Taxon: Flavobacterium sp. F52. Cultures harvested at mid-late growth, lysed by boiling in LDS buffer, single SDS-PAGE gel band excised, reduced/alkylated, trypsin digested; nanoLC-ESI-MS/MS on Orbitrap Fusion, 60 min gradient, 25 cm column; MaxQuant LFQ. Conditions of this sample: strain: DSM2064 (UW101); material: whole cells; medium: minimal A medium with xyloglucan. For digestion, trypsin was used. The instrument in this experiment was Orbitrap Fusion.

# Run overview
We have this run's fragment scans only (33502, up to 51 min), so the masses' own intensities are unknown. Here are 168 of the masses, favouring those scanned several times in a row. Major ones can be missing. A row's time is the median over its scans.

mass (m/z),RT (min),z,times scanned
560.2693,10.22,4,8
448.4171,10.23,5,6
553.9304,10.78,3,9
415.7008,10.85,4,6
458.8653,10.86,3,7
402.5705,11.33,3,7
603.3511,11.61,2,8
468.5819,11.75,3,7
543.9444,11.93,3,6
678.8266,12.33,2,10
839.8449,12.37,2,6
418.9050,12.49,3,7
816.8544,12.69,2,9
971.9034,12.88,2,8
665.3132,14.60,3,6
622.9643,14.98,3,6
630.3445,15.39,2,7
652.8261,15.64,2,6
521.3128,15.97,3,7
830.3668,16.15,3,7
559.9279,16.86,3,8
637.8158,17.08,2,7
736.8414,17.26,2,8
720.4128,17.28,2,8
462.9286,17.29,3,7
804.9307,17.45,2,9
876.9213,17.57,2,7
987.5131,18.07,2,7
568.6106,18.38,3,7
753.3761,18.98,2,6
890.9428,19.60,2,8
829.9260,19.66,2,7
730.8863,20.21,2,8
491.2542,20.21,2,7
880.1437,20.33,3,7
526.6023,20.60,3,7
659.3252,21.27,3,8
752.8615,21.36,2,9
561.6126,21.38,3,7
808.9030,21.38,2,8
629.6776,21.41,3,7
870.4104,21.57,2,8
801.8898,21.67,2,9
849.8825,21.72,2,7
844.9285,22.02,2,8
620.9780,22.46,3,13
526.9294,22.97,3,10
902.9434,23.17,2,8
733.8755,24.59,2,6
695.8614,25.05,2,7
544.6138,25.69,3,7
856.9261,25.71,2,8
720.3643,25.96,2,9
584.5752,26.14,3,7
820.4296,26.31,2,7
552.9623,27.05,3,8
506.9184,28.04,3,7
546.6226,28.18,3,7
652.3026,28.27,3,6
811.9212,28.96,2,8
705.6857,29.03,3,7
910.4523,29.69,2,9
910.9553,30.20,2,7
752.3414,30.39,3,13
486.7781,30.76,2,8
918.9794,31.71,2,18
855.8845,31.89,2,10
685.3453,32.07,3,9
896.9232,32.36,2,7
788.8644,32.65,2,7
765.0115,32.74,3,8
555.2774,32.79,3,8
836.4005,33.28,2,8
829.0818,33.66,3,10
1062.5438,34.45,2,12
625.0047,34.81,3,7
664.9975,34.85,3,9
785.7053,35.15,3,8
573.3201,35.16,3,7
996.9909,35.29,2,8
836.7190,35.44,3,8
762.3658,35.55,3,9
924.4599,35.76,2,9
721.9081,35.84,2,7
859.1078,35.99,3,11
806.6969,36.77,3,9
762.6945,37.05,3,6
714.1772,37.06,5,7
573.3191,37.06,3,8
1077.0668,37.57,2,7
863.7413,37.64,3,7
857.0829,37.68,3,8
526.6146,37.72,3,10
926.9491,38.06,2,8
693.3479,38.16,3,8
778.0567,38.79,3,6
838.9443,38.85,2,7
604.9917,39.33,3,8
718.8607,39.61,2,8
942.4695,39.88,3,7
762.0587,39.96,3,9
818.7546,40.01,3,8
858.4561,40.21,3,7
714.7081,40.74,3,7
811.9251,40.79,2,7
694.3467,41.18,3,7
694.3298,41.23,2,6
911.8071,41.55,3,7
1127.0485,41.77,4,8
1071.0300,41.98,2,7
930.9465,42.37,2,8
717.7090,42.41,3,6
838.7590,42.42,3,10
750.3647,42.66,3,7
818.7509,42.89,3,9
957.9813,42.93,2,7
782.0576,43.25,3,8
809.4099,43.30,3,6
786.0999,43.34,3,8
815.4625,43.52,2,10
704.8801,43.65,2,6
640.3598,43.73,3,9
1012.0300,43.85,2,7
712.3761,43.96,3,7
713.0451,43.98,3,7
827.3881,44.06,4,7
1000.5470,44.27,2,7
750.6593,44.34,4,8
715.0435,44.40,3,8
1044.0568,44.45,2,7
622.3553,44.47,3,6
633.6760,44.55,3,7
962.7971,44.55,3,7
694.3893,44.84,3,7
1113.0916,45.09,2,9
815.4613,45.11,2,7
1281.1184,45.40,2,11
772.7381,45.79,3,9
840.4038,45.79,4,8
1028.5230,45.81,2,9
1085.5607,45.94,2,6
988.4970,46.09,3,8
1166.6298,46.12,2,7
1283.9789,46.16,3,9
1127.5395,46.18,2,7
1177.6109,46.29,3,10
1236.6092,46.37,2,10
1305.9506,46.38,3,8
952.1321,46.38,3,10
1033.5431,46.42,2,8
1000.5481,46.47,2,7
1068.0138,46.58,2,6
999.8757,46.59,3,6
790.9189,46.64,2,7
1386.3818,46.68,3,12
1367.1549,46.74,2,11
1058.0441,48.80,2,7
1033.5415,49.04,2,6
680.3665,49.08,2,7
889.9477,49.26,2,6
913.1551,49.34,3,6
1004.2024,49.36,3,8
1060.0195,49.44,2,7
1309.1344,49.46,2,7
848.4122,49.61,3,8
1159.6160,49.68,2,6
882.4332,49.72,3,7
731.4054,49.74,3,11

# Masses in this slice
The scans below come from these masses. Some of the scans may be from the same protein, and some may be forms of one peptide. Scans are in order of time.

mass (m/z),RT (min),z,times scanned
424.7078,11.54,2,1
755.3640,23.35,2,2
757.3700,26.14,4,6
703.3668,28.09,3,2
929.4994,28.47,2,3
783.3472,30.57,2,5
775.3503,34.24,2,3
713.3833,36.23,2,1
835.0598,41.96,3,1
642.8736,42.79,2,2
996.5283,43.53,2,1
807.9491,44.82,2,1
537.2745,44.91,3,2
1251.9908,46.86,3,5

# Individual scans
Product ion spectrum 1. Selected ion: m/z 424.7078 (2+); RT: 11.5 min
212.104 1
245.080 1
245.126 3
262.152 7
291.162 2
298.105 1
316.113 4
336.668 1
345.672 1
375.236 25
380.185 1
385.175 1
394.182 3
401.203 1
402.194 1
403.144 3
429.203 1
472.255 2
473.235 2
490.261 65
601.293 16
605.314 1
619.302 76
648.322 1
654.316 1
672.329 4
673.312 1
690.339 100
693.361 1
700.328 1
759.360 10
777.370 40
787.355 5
Peak assignments:
b3-H2O+	212.104
y2-NH3+	245.126
y2+	262.152
internal AED-H2O	298.105
internal AED	316.113
y6-H2O++	336.668
y6++	345.672
y3+	375.236
y7-H2O++	380.185
internal SAED	403.144
y4-H2O+	472.255
y4-NH3+	473.235
y4+	490.261
y5-H2O+	601.293
y5+	619.302
y6-H2O+	672.329
y6-NH3+	673.312
y6+	690.339
y7-H2O+	759.360
y7+	777.370
ID: ASAEDISR
Certainty: almost certain, 99%
Other contenders: none

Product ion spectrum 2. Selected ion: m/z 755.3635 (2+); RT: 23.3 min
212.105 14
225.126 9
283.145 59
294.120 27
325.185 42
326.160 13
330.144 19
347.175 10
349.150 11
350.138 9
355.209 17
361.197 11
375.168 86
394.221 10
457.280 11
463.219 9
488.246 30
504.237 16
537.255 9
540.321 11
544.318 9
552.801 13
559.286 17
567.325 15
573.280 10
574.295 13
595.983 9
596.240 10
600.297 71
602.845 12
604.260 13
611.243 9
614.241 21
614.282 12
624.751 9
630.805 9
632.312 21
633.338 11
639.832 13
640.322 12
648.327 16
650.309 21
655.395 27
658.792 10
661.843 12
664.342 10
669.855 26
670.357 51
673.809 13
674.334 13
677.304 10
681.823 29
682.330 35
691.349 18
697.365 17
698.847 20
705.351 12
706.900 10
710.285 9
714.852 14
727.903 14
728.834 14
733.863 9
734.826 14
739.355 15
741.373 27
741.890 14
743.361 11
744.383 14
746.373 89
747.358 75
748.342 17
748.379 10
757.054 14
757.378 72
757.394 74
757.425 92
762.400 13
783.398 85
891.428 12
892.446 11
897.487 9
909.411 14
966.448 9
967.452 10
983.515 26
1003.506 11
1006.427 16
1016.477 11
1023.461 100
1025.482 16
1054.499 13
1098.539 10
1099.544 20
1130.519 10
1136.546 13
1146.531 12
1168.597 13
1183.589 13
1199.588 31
Peak assignments:
a2+	283.145
y4+	567.325
y10++	600.297
b5+	614.241
y11++	681.823
y11++ iso1	682.330
y6+	783.398
y8+	983.515
y9+	1098.539
y10+	1199.588
ID: FYTDSISETYKR
Certainty: almost certain, 99%
Other contenders: none

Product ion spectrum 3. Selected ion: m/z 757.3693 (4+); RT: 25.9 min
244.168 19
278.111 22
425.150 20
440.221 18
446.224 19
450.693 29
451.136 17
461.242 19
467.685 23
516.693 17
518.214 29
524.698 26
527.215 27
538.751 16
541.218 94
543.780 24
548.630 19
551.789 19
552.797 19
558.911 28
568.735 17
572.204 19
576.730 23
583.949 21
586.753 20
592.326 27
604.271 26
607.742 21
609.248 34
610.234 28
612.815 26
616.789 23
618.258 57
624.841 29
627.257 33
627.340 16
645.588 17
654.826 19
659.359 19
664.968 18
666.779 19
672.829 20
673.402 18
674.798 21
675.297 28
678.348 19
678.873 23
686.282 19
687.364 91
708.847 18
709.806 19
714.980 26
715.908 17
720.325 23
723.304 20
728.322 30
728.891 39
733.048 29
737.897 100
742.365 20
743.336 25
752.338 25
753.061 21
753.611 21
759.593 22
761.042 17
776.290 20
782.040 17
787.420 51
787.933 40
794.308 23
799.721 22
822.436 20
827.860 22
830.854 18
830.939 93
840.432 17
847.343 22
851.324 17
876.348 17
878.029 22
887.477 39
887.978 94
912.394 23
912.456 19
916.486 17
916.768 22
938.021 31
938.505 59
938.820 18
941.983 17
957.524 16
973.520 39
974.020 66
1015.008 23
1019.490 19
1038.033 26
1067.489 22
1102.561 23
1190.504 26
Peak assignments: none made
ID: unassigned

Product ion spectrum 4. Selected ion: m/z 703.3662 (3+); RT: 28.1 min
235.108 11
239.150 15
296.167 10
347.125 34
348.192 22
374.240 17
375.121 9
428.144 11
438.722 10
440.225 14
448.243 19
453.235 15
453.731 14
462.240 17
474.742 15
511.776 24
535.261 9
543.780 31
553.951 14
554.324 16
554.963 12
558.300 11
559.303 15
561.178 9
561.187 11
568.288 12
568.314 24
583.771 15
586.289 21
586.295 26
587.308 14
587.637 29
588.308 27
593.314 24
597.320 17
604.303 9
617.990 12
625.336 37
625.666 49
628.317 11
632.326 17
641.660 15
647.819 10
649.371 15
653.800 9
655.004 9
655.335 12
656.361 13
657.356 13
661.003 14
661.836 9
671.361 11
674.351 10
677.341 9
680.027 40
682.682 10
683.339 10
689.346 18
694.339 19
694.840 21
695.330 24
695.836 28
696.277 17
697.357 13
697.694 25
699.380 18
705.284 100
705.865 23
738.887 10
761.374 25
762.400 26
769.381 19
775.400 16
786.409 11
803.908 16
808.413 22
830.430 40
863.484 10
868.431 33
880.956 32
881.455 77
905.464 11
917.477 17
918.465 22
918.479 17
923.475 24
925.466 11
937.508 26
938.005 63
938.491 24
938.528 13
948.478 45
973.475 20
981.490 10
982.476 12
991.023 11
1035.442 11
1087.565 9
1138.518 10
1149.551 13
Peak assignments:
b2+	235.108
b3+	348.192
y3+	374.240
b8-H2O++	453.235
b8++	462.240
b9++	511.776
y9-NH3++	535.261
y9++	543.780
a5+	558.300
b10-H2O++	559.303
b5-H2O+	568.288
b10++	568.314
b5+	586.295
y15+++	587.637
y10++	593.314
y16+++	625.336
y16+++ iso1	625.666
y5+	632.326
y11++	661.836
precursor-H2O+++	697.357
precursor-NH3+++	697.694
b6+	699.380
b13++	738.887
y6+	769.381
b7+	786.409
y14++	830.430
y15++	880.956
b8-H2O+	905.464
b16++	917.477
b8+	923.475
y16++	937.508
y8+	973.475
b17++	981.490
ID: AYLTHISHVLGFHEEVQK
Certainty: almost certain, 99%
Other contenders: none

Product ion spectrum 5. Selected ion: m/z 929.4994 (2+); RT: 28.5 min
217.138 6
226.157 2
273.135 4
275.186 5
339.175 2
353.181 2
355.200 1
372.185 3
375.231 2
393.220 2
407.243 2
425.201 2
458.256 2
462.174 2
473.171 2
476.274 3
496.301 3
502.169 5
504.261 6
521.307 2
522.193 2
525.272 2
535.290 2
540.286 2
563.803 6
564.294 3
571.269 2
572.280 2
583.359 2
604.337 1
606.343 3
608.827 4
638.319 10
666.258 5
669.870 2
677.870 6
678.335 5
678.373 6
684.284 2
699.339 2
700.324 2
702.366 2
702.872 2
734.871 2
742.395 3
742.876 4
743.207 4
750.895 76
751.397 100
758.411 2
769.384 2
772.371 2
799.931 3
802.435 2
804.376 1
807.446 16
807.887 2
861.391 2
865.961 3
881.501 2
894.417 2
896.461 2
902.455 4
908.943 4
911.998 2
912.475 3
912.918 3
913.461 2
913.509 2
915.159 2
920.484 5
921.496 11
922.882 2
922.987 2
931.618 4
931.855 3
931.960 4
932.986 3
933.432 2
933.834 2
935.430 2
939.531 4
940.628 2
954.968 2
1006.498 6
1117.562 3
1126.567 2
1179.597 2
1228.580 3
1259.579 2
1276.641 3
Peak assignments:
a2+	217.138
y3+	375.231
y4+	504.261
b5+	583.359
y12++	638.319
b13++	677.870
b13++ iso1	678.373
y13++	702.366
y13++ iso1	702.872
b14++	742.395
y14++	750.895
y14++ iso1	751.397
y15++	807.446
y8-NH3+	902.455
precursor-H2O++	920.484
b9+	939.531
y9+	1006.498
ID: MIIPKPTASSSQLEIDK
Certainty: almost certain, 98%
Other contenders: none

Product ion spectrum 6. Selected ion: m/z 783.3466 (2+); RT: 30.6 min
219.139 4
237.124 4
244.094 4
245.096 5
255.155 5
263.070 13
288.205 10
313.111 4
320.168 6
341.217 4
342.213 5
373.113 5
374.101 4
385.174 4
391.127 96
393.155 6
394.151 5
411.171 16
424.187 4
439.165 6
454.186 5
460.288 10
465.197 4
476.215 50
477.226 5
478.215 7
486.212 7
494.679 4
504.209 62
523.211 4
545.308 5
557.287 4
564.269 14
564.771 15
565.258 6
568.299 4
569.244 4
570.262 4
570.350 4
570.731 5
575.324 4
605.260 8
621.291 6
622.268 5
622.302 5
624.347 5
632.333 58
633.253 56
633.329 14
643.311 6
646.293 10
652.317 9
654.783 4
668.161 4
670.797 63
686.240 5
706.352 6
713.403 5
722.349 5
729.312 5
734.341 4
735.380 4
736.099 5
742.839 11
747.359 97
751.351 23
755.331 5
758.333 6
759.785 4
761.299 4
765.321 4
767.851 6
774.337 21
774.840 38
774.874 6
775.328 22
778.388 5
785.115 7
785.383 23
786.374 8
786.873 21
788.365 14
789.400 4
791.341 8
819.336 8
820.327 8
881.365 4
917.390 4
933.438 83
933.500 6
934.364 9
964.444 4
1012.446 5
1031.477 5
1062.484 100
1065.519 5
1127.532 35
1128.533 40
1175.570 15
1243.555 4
Peak assignments:
internal DQ	244.094
b2+	263.070
y2+	288.205
y3-NH3+	342.213
b3-H2O+	373.113
b3-NH3+	374.101
b3+	391.127
y4+	460.288
a4+	476.215
b4+	504.209
y5+	575.324
a5+	605.260
y6+	632.333
b5+	633.253
y11-H2O++	643.311
y11++	652.317
y7+	747.359
precursor-CH4SO++	751.351
b6-CH4SO+	755.331
precursor-H2O++	774.337
precursor-NH3++	774.840
a6+	791.341
b6+	819.336
y8+	933.438
b7+	934.364
y9+	1062.484
y10+	1175.570
ID: M(+15.99)DQIEWDGDTALR
Certainty: almost certain, 99%
Other contenders: none

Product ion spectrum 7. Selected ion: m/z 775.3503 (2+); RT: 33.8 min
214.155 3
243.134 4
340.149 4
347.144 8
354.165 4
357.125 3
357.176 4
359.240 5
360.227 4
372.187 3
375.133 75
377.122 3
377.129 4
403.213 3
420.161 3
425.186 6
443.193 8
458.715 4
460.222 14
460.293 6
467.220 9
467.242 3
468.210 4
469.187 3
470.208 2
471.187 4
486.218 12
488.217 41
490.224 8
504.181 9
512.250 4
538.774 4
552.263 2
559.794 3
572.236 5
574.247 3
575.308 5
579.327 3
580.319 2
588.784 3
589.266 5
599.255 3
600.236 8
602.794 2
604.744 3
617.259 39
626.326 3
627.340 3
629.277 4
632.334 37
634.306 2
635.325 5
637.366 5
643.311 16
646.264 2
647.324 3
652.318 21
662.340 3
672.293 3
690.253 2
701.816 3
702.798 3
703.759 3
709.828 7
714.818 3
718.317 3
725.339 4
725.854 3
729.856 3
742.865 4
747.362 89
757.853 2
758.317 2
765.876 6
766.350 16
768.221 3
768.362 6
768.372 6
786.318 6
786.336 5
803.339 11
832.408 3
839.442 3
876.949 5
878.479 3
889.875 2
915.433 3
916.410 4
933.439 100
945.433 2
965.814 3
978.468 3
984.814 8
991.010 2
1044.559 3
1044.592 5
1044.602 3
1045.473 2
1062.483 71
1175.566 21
Against scan 6, the neutral mass is about 15.99 Da lighter. The peaks in common include scan 6's y6+, y7+, y8+, y9+, y10+ and y11++. Shifted by that mass: that scan's b3+ to 375.133, b4+ to 488.217, b5+ to 617.259, b6+ to 803.339.
Peak assignments:
internal IE	243.134
b3-H2O+	357.125
internal DQI	357.176
y3+	359.240
b3+	375.133
y8-NH3++	458.715
a4+	460.222
y8++	467.220
b4-H2O+	470.208
b4-NH3+	471.187
internal DQIE	486.218
b4+	488.217
y5+	575.308
a5+	589.266
b5-H2O+	599.255
b5-NH3+	600.236
b5+	617.259
y6+	632.334
y11-H2O++	643.311
y11++	652.318
y12++	709.828
y7+	747.362
precursor-H2O++	766.350
b6-NH3+	786.318
b6+	803.339
y8-H2O+	915.433
y8-NH3+	916.410
y8+	933.439
y9+	1062.483
y10+	1175.566
ID: MDQIEWDGDTALR
Certainty: almost certain, 99%
Other contenders: none

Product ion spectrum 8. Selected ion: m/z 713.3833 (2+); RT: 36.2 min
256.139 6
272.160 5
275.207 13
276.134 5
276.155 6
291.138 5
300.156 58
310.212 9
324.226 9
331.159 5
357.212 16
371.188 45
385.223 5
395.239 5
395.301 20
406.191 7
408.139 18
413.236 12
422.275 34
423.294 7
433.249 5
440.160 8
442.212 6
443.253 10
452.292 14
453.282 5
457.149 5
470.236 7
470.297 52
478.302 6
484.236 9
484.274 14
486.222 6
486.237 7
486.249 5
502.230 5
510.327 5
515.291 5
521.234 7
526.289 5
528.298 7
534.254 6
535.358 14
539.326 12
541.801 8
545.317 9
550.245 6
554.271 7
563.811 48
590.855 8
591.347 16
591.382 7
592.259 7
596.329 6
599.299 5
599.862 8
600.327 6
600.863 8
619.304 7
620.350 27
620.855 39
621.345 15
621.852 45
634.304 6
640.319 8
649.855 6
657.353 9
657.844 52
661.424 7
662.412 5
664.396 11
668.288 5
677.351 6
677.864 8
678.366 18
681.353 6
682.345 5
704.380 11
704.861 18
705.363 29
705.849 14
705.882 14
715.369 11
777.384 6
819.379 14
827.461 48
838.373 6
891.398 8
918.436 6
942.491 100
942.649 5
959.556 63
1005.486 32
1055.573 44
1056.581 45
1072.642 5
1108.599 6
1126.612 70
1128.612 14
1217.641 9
Peak assignments:
a3+	272.160
y2+	275.207
b3+	300.156
b4+	371.188
internal DYE	408.139
internal DIAL	413.236
y3+	422.275
b5+	484.274
y4+	535.358
y9++	563.811
b6+	599.299
y10++	620.350
y10++ iso1	620.855
y5+	664.396
y11++	677.864
precursor-H2O++	704.380
precursor-NH3++	704.861
precursor-NH3++ iso1	705.363
y6+	827.461
b8+	891.398
y7+	942.491
y8+	1055.573
y8+ iso1	1056.581
y9-H2O+	1108.599
y9+	1126.612
ID: ADIALDYEIFKK
Certainty: almost certain, 99%
Other contenders: none

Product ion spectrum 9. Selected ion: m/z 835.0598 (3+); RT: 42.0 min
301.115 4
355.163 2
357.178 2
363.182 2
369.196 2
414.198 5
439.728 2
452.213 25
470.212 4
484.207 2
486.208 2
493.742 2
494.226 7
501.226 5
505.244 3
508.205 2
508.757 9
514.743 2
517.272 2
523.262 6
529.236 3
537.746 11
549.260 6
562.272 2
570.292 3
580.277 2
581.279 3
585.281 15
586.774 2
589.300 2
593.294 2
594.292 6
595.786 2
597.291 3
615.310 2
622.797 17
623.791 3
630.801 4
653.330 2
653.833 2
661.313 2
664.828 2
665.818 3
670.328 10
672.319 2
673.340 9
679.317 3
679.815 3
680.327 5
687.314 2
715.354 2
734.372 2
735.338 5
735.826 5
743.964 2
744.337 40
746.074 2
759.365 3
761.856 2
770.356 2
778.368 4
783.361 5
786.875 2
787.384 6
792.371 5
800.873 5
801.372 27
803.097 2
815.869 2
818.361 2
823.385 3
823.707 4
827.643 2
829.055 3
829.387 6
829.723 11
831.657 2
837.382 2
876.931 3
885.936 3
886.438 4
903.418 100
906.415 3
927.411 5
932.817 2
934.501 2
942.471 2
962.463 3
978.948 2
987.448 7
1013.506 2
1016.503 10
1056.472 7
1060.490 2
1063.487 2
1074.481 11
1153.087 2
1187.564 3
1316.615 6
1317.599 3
Peak assignments:
internal GNE	301.115
internal PEQ	355.163
internal NEI	357.178
y3+	363.182
internal IGNE	414.198
y7++	452.213
b8++	494.226
b5-H2O+	505.244
y8++	508.757
b5+	523.262
b9-NH3++	529.236
b9++	537.746
y4+	549.260
b10-H2O++	585.281
b10++	594.292
b11++	622.797
b6+	670.328
b12++	679.815
y12++	715.354
b13-H2O++	735.338
b13-NH3++	735.826
b13++	744.337
b7-H2O+	783.361
b14-NH3++	792.371
b14++	800.873
b7+	801.372
precursor-H2O+++	829.055
precursor-NH3+++	829.387
precursor-NH3+++ iso1	829.723
y7+	903.418
b8+	987.448
y8+	1016.503
b9-H2O+	1056.472
b9+	1074.481
b10+	1187.564
y11+	1316.615
ID: NHASIFMWSIGNEIPEQWSEK
Certainty: almost certain, 99%
Other contenders: none

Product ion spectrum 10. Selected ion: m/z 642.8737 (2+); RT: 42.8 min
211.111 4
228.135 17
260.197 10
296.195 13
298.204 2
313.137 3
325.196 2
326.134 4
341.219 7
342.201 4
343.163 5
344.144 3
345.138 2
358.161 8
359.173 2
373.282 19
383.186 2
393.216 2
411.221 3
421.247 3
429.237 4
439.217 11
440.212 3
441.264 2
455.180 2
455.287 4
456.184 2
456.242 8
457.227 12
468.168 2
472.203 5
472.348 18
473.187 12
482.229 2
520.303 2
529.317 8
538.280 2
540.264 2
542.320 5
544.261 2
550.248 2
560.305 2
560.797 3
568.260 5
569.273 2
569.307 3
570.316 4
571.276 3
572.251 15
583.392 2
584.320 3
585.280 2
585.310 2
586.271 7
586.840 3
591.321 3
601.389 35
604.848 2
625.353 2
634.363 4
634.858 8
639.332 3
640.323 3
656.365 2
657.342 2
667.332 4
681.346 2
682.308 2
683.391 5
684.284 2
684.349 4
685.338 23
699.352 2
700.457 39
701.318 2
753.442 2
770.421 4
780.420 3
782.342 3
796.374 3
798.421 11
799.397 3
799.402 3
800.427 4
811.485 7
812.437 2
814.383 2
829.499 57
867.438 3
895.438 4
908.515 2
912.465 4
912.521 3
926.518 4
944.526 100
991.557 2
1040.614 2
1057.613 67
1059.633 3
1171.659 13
Peak assignments:
b2-NH3+	211.111
b2+	228.135
y2+	260.197
internal DEV-H2O	326.134
b3+	341.219
internal EVL	342.201
internal NLD	343.163
internal DEV	344.144
internal LDE	358.161
y3+	373.282
b4-NH3+	439.217
internal EVLL	455.287
b4+	456.242
internal LDEV	457.227
internal NLDE	472.203
y4+	472.348
internal DEVE	473.187
y9-H2O++	520.303
y9++	529.317
b5-NH3+	568.260
y5-H2O+	583.392
b5+	585.280
y5+	601.389
precursor-NH3++	634.363
b6-NH3+	667.332
b6+	684.349
y6+	700.457
b7-NH3+	796.374
y7-H2O+	811.485
y7+	829.499
b8-NH3+	895.438
b8+	912.465
y8-H2O+	926.518
y8+	944.526
y9+	1057.613
y10+	1171.659
ID: LNLDEVEVLLK
Certainty: almost certain, 99%
Other contenders: none

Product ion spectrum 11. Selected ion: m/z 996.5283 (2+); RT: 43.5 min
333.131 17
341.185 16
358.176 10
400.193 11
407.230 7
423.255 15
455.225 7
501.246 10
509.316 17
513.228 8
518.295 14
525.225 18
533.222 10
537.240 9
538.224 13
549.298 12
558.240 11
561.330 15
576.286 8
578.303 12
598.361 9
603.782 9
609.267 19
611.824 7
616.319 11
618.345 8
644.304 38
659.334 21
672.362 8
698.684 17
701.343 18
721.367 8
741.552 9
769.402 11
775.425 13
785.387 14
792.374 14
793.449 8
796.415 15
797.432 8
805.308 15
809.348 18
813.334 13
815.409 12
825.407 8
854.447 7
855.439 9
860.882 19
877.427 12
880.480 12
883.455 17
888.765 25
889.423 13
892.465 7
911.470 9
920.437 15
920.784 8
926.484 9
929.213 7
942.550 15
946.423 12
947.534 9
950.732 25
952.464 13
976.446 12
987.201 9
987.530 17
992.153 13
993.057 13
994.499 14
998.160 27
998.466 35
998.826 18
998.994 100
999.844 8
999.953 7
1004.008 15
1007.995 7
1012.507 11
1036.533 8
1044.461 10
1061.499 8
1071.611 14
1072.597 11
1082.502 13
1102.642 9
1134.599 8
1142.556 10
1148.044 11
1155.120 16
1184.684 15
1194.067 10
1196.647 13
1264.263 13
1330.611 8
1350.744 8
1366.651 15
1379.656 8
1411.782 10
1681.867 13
Peak assignments:
y3+	423.255
b6+	644.304
y6+	796.415
b8+	854.447
b9+	911.470
precursor-H2O++	987.530
b10-H2O+	994.499
b10+	1012.507
b12+	1196.647
ID: TPSNMIPLGTIAPEFYLK
Certainty: highly likely, 90%
Other contenders: none

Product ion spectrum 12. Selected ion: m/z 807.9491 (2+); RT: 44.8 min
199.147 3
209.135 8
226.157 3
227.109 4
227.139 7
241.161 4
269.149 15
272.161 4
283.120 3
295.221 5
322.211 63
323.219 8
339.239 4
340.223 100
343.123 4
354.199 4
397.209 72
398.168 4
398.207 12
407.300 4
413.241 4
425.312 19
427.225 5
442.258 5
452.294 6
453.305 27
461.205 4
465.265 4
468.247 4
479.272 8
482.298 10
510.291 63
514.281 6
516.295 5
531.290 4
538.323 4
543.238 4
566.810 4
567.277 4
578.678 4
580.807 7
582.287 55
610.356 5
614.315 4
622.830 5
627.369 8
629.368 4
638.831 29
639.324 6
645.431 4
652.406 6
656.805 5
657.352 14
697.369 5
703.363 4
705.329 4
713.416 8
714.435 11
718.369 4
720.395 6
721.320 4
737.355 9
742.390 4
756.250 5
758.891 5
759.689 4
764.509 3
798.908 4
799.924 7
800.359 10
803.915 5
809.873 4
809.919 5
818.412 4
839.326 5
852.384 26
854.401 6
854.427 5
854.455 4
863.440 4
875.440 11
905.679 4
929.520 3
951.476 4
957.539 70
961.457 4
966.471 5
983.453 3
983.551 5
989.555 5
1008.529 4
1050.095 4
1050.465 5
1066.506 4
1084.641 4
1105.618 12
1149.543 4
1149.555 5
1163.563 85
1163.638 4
Peak assignments:
b5+	514.281
b6+	627.369
y6+	705.329
y14-H2O++	742.390
y7+	818.412
y8+	875.440
ID: LTLDAILGIDLDQSK
Certainty: highly likely, 90%
Other contenders: none

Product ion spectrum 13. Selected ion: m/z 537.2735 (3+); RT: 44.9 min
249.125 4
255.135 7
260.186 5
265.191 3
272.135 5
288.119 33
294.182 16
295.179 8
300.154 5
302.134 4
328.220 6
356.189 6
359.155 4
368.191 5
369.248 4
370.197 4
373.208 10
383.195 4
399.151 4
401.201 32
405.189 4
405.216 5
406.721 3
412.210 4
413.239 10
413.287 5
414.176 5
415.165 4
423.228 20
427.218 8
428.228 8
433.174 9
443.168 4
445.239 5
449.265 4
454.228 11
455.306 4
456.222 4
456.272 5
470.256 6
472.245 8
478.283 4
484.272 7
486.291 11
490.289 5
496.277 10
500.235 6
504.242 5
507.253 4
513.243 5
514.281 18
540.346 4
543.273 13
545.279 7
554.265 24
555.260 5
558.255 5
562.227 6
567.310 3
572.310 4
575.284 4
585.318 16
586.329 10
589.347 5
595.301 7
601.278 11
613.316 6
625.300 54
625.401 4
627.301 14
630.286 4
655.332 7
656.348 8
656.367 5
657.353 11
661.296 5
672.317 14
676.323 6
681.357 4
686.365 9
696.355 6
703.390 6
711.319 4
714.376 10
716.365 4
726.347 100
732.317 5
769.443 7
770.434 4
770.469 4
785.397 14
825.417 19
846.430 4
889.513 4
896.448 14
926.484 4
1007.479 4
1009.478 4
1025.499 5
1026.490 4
Peak assignments:
b3+	288.119
y2+	294.182
internal ADL	300.154
a4+	373.208
b4-H2O+	383.195
b4+	401.201
y3-H2O+	405.216
internal ADLI	413.239
y3+	423.228
internal TAME	433.174
a5+	486.291
b5-H2O+	496.277
y9-H2O++	504.242
y9++	513.243
b5+	514.281
y4+	554.265
b6-H2O+	567.310
b6+	585.318
y5+	625.300
a7+	686.365
b7-H2O+	696.355
b7+	714.376
y6+	726.347
b8+	785.397
y7+	825.417
y8+	896.448
y9-H2O+	1007.479
y9+	1025.499
ID: TADLIAEAVTAMEFK
Certainty: almost certain, 99%
Other contenders: none

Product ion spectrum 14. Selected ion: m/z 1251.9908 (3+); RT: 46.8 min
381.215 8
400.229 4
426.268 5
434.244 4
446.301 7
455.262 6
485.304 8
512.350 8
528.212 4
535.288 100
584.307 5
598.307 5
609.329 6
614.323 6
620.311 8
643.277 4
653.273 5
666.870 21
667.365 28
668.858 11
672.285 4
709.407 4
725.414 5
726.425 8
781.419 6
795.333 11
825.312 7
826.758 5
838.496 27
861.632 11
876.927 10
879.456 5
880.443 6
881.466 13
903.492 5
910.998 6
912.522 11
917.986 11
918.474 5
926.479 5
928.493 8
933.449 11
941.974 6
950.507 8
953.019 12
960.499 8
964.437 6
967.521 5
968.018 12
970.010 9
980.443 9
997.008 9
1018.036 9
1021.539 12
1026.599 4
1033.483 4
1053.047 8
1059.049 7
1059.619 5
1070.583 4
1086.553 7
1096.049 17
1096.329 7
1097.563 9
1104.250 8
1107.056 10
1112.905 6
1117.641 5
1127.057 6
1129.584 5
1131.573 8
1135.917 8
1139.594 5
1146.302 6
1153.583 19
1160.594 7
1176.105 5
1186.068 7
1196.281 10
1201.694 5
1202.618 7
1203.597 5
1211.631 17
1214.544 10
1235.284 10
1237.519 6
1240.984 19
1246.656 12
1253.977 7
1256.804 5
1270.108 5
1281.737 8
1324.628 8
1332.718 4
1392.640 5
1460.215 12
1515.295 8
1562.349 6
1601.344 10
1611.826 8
Peak assignments:
y3+	381.215
y5+	535.288
b6-NH3+	609.329
y14++	666.870
b7+	725.414
b8+	838.496
y9+	879.456
y10+	950.507
y20++	960.499
y11+	1021.539
y14+	1332.718
y30++	1515.295
ID: IIDGLNVIANYAFTESIVTSSNVPTIAAGSTVPGYAK
Certainty: highly likely, 90%
Other contenders: none

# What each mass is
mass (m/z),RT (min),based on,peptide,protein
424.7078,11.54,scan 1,ASAEDISR,Dihydrolipoyl dehydrogenase (A0ABY0LPA3)
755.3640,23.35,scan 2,FYTDSISETYKR,-
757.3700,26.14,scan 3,no label,-
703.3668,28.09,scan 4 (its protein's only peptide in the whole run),AYLTHISHVLGFHEEVQK,Ribonuclease Z (A0AAC9CWL7) (rests on one peptide)
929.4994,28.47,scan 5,MIIPKPTASSSQLEIDK,-
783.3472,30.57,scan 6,M(+15.99)DQIEWDGDTALR,-
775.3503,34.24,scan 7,MDQIEWDGDTALR,-
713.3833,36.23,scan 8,ADIALDYEIFKK,-
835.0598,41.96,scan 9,NHASIFMWSIGNEIPEQWSEK,-
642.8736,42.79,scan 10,LNLDEVEVLLK,-
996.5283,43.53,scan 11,TPSNMIPLGTIAPEFYLK,-
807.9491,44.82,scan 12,LTLDAILGIDLDQSK,-
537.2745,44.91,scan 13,TADLIAEAVTAMEFK,Dihydrolipoyl dehydrogenase (A0ABY0LPA3)
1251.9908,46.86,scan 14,IIDGLNVIANYAFTESIVTSSNVPTIAAGSTVPGYAK,-

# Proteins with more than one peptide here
- Scans 1 and 13: 2 peptides of Dihydrolipoyl dehydrogenase (SAMN02927916_1780, A0ABY0LPA3, Flavobacterium anhuiense). These scans cover residues 418-440 of its 467 residues.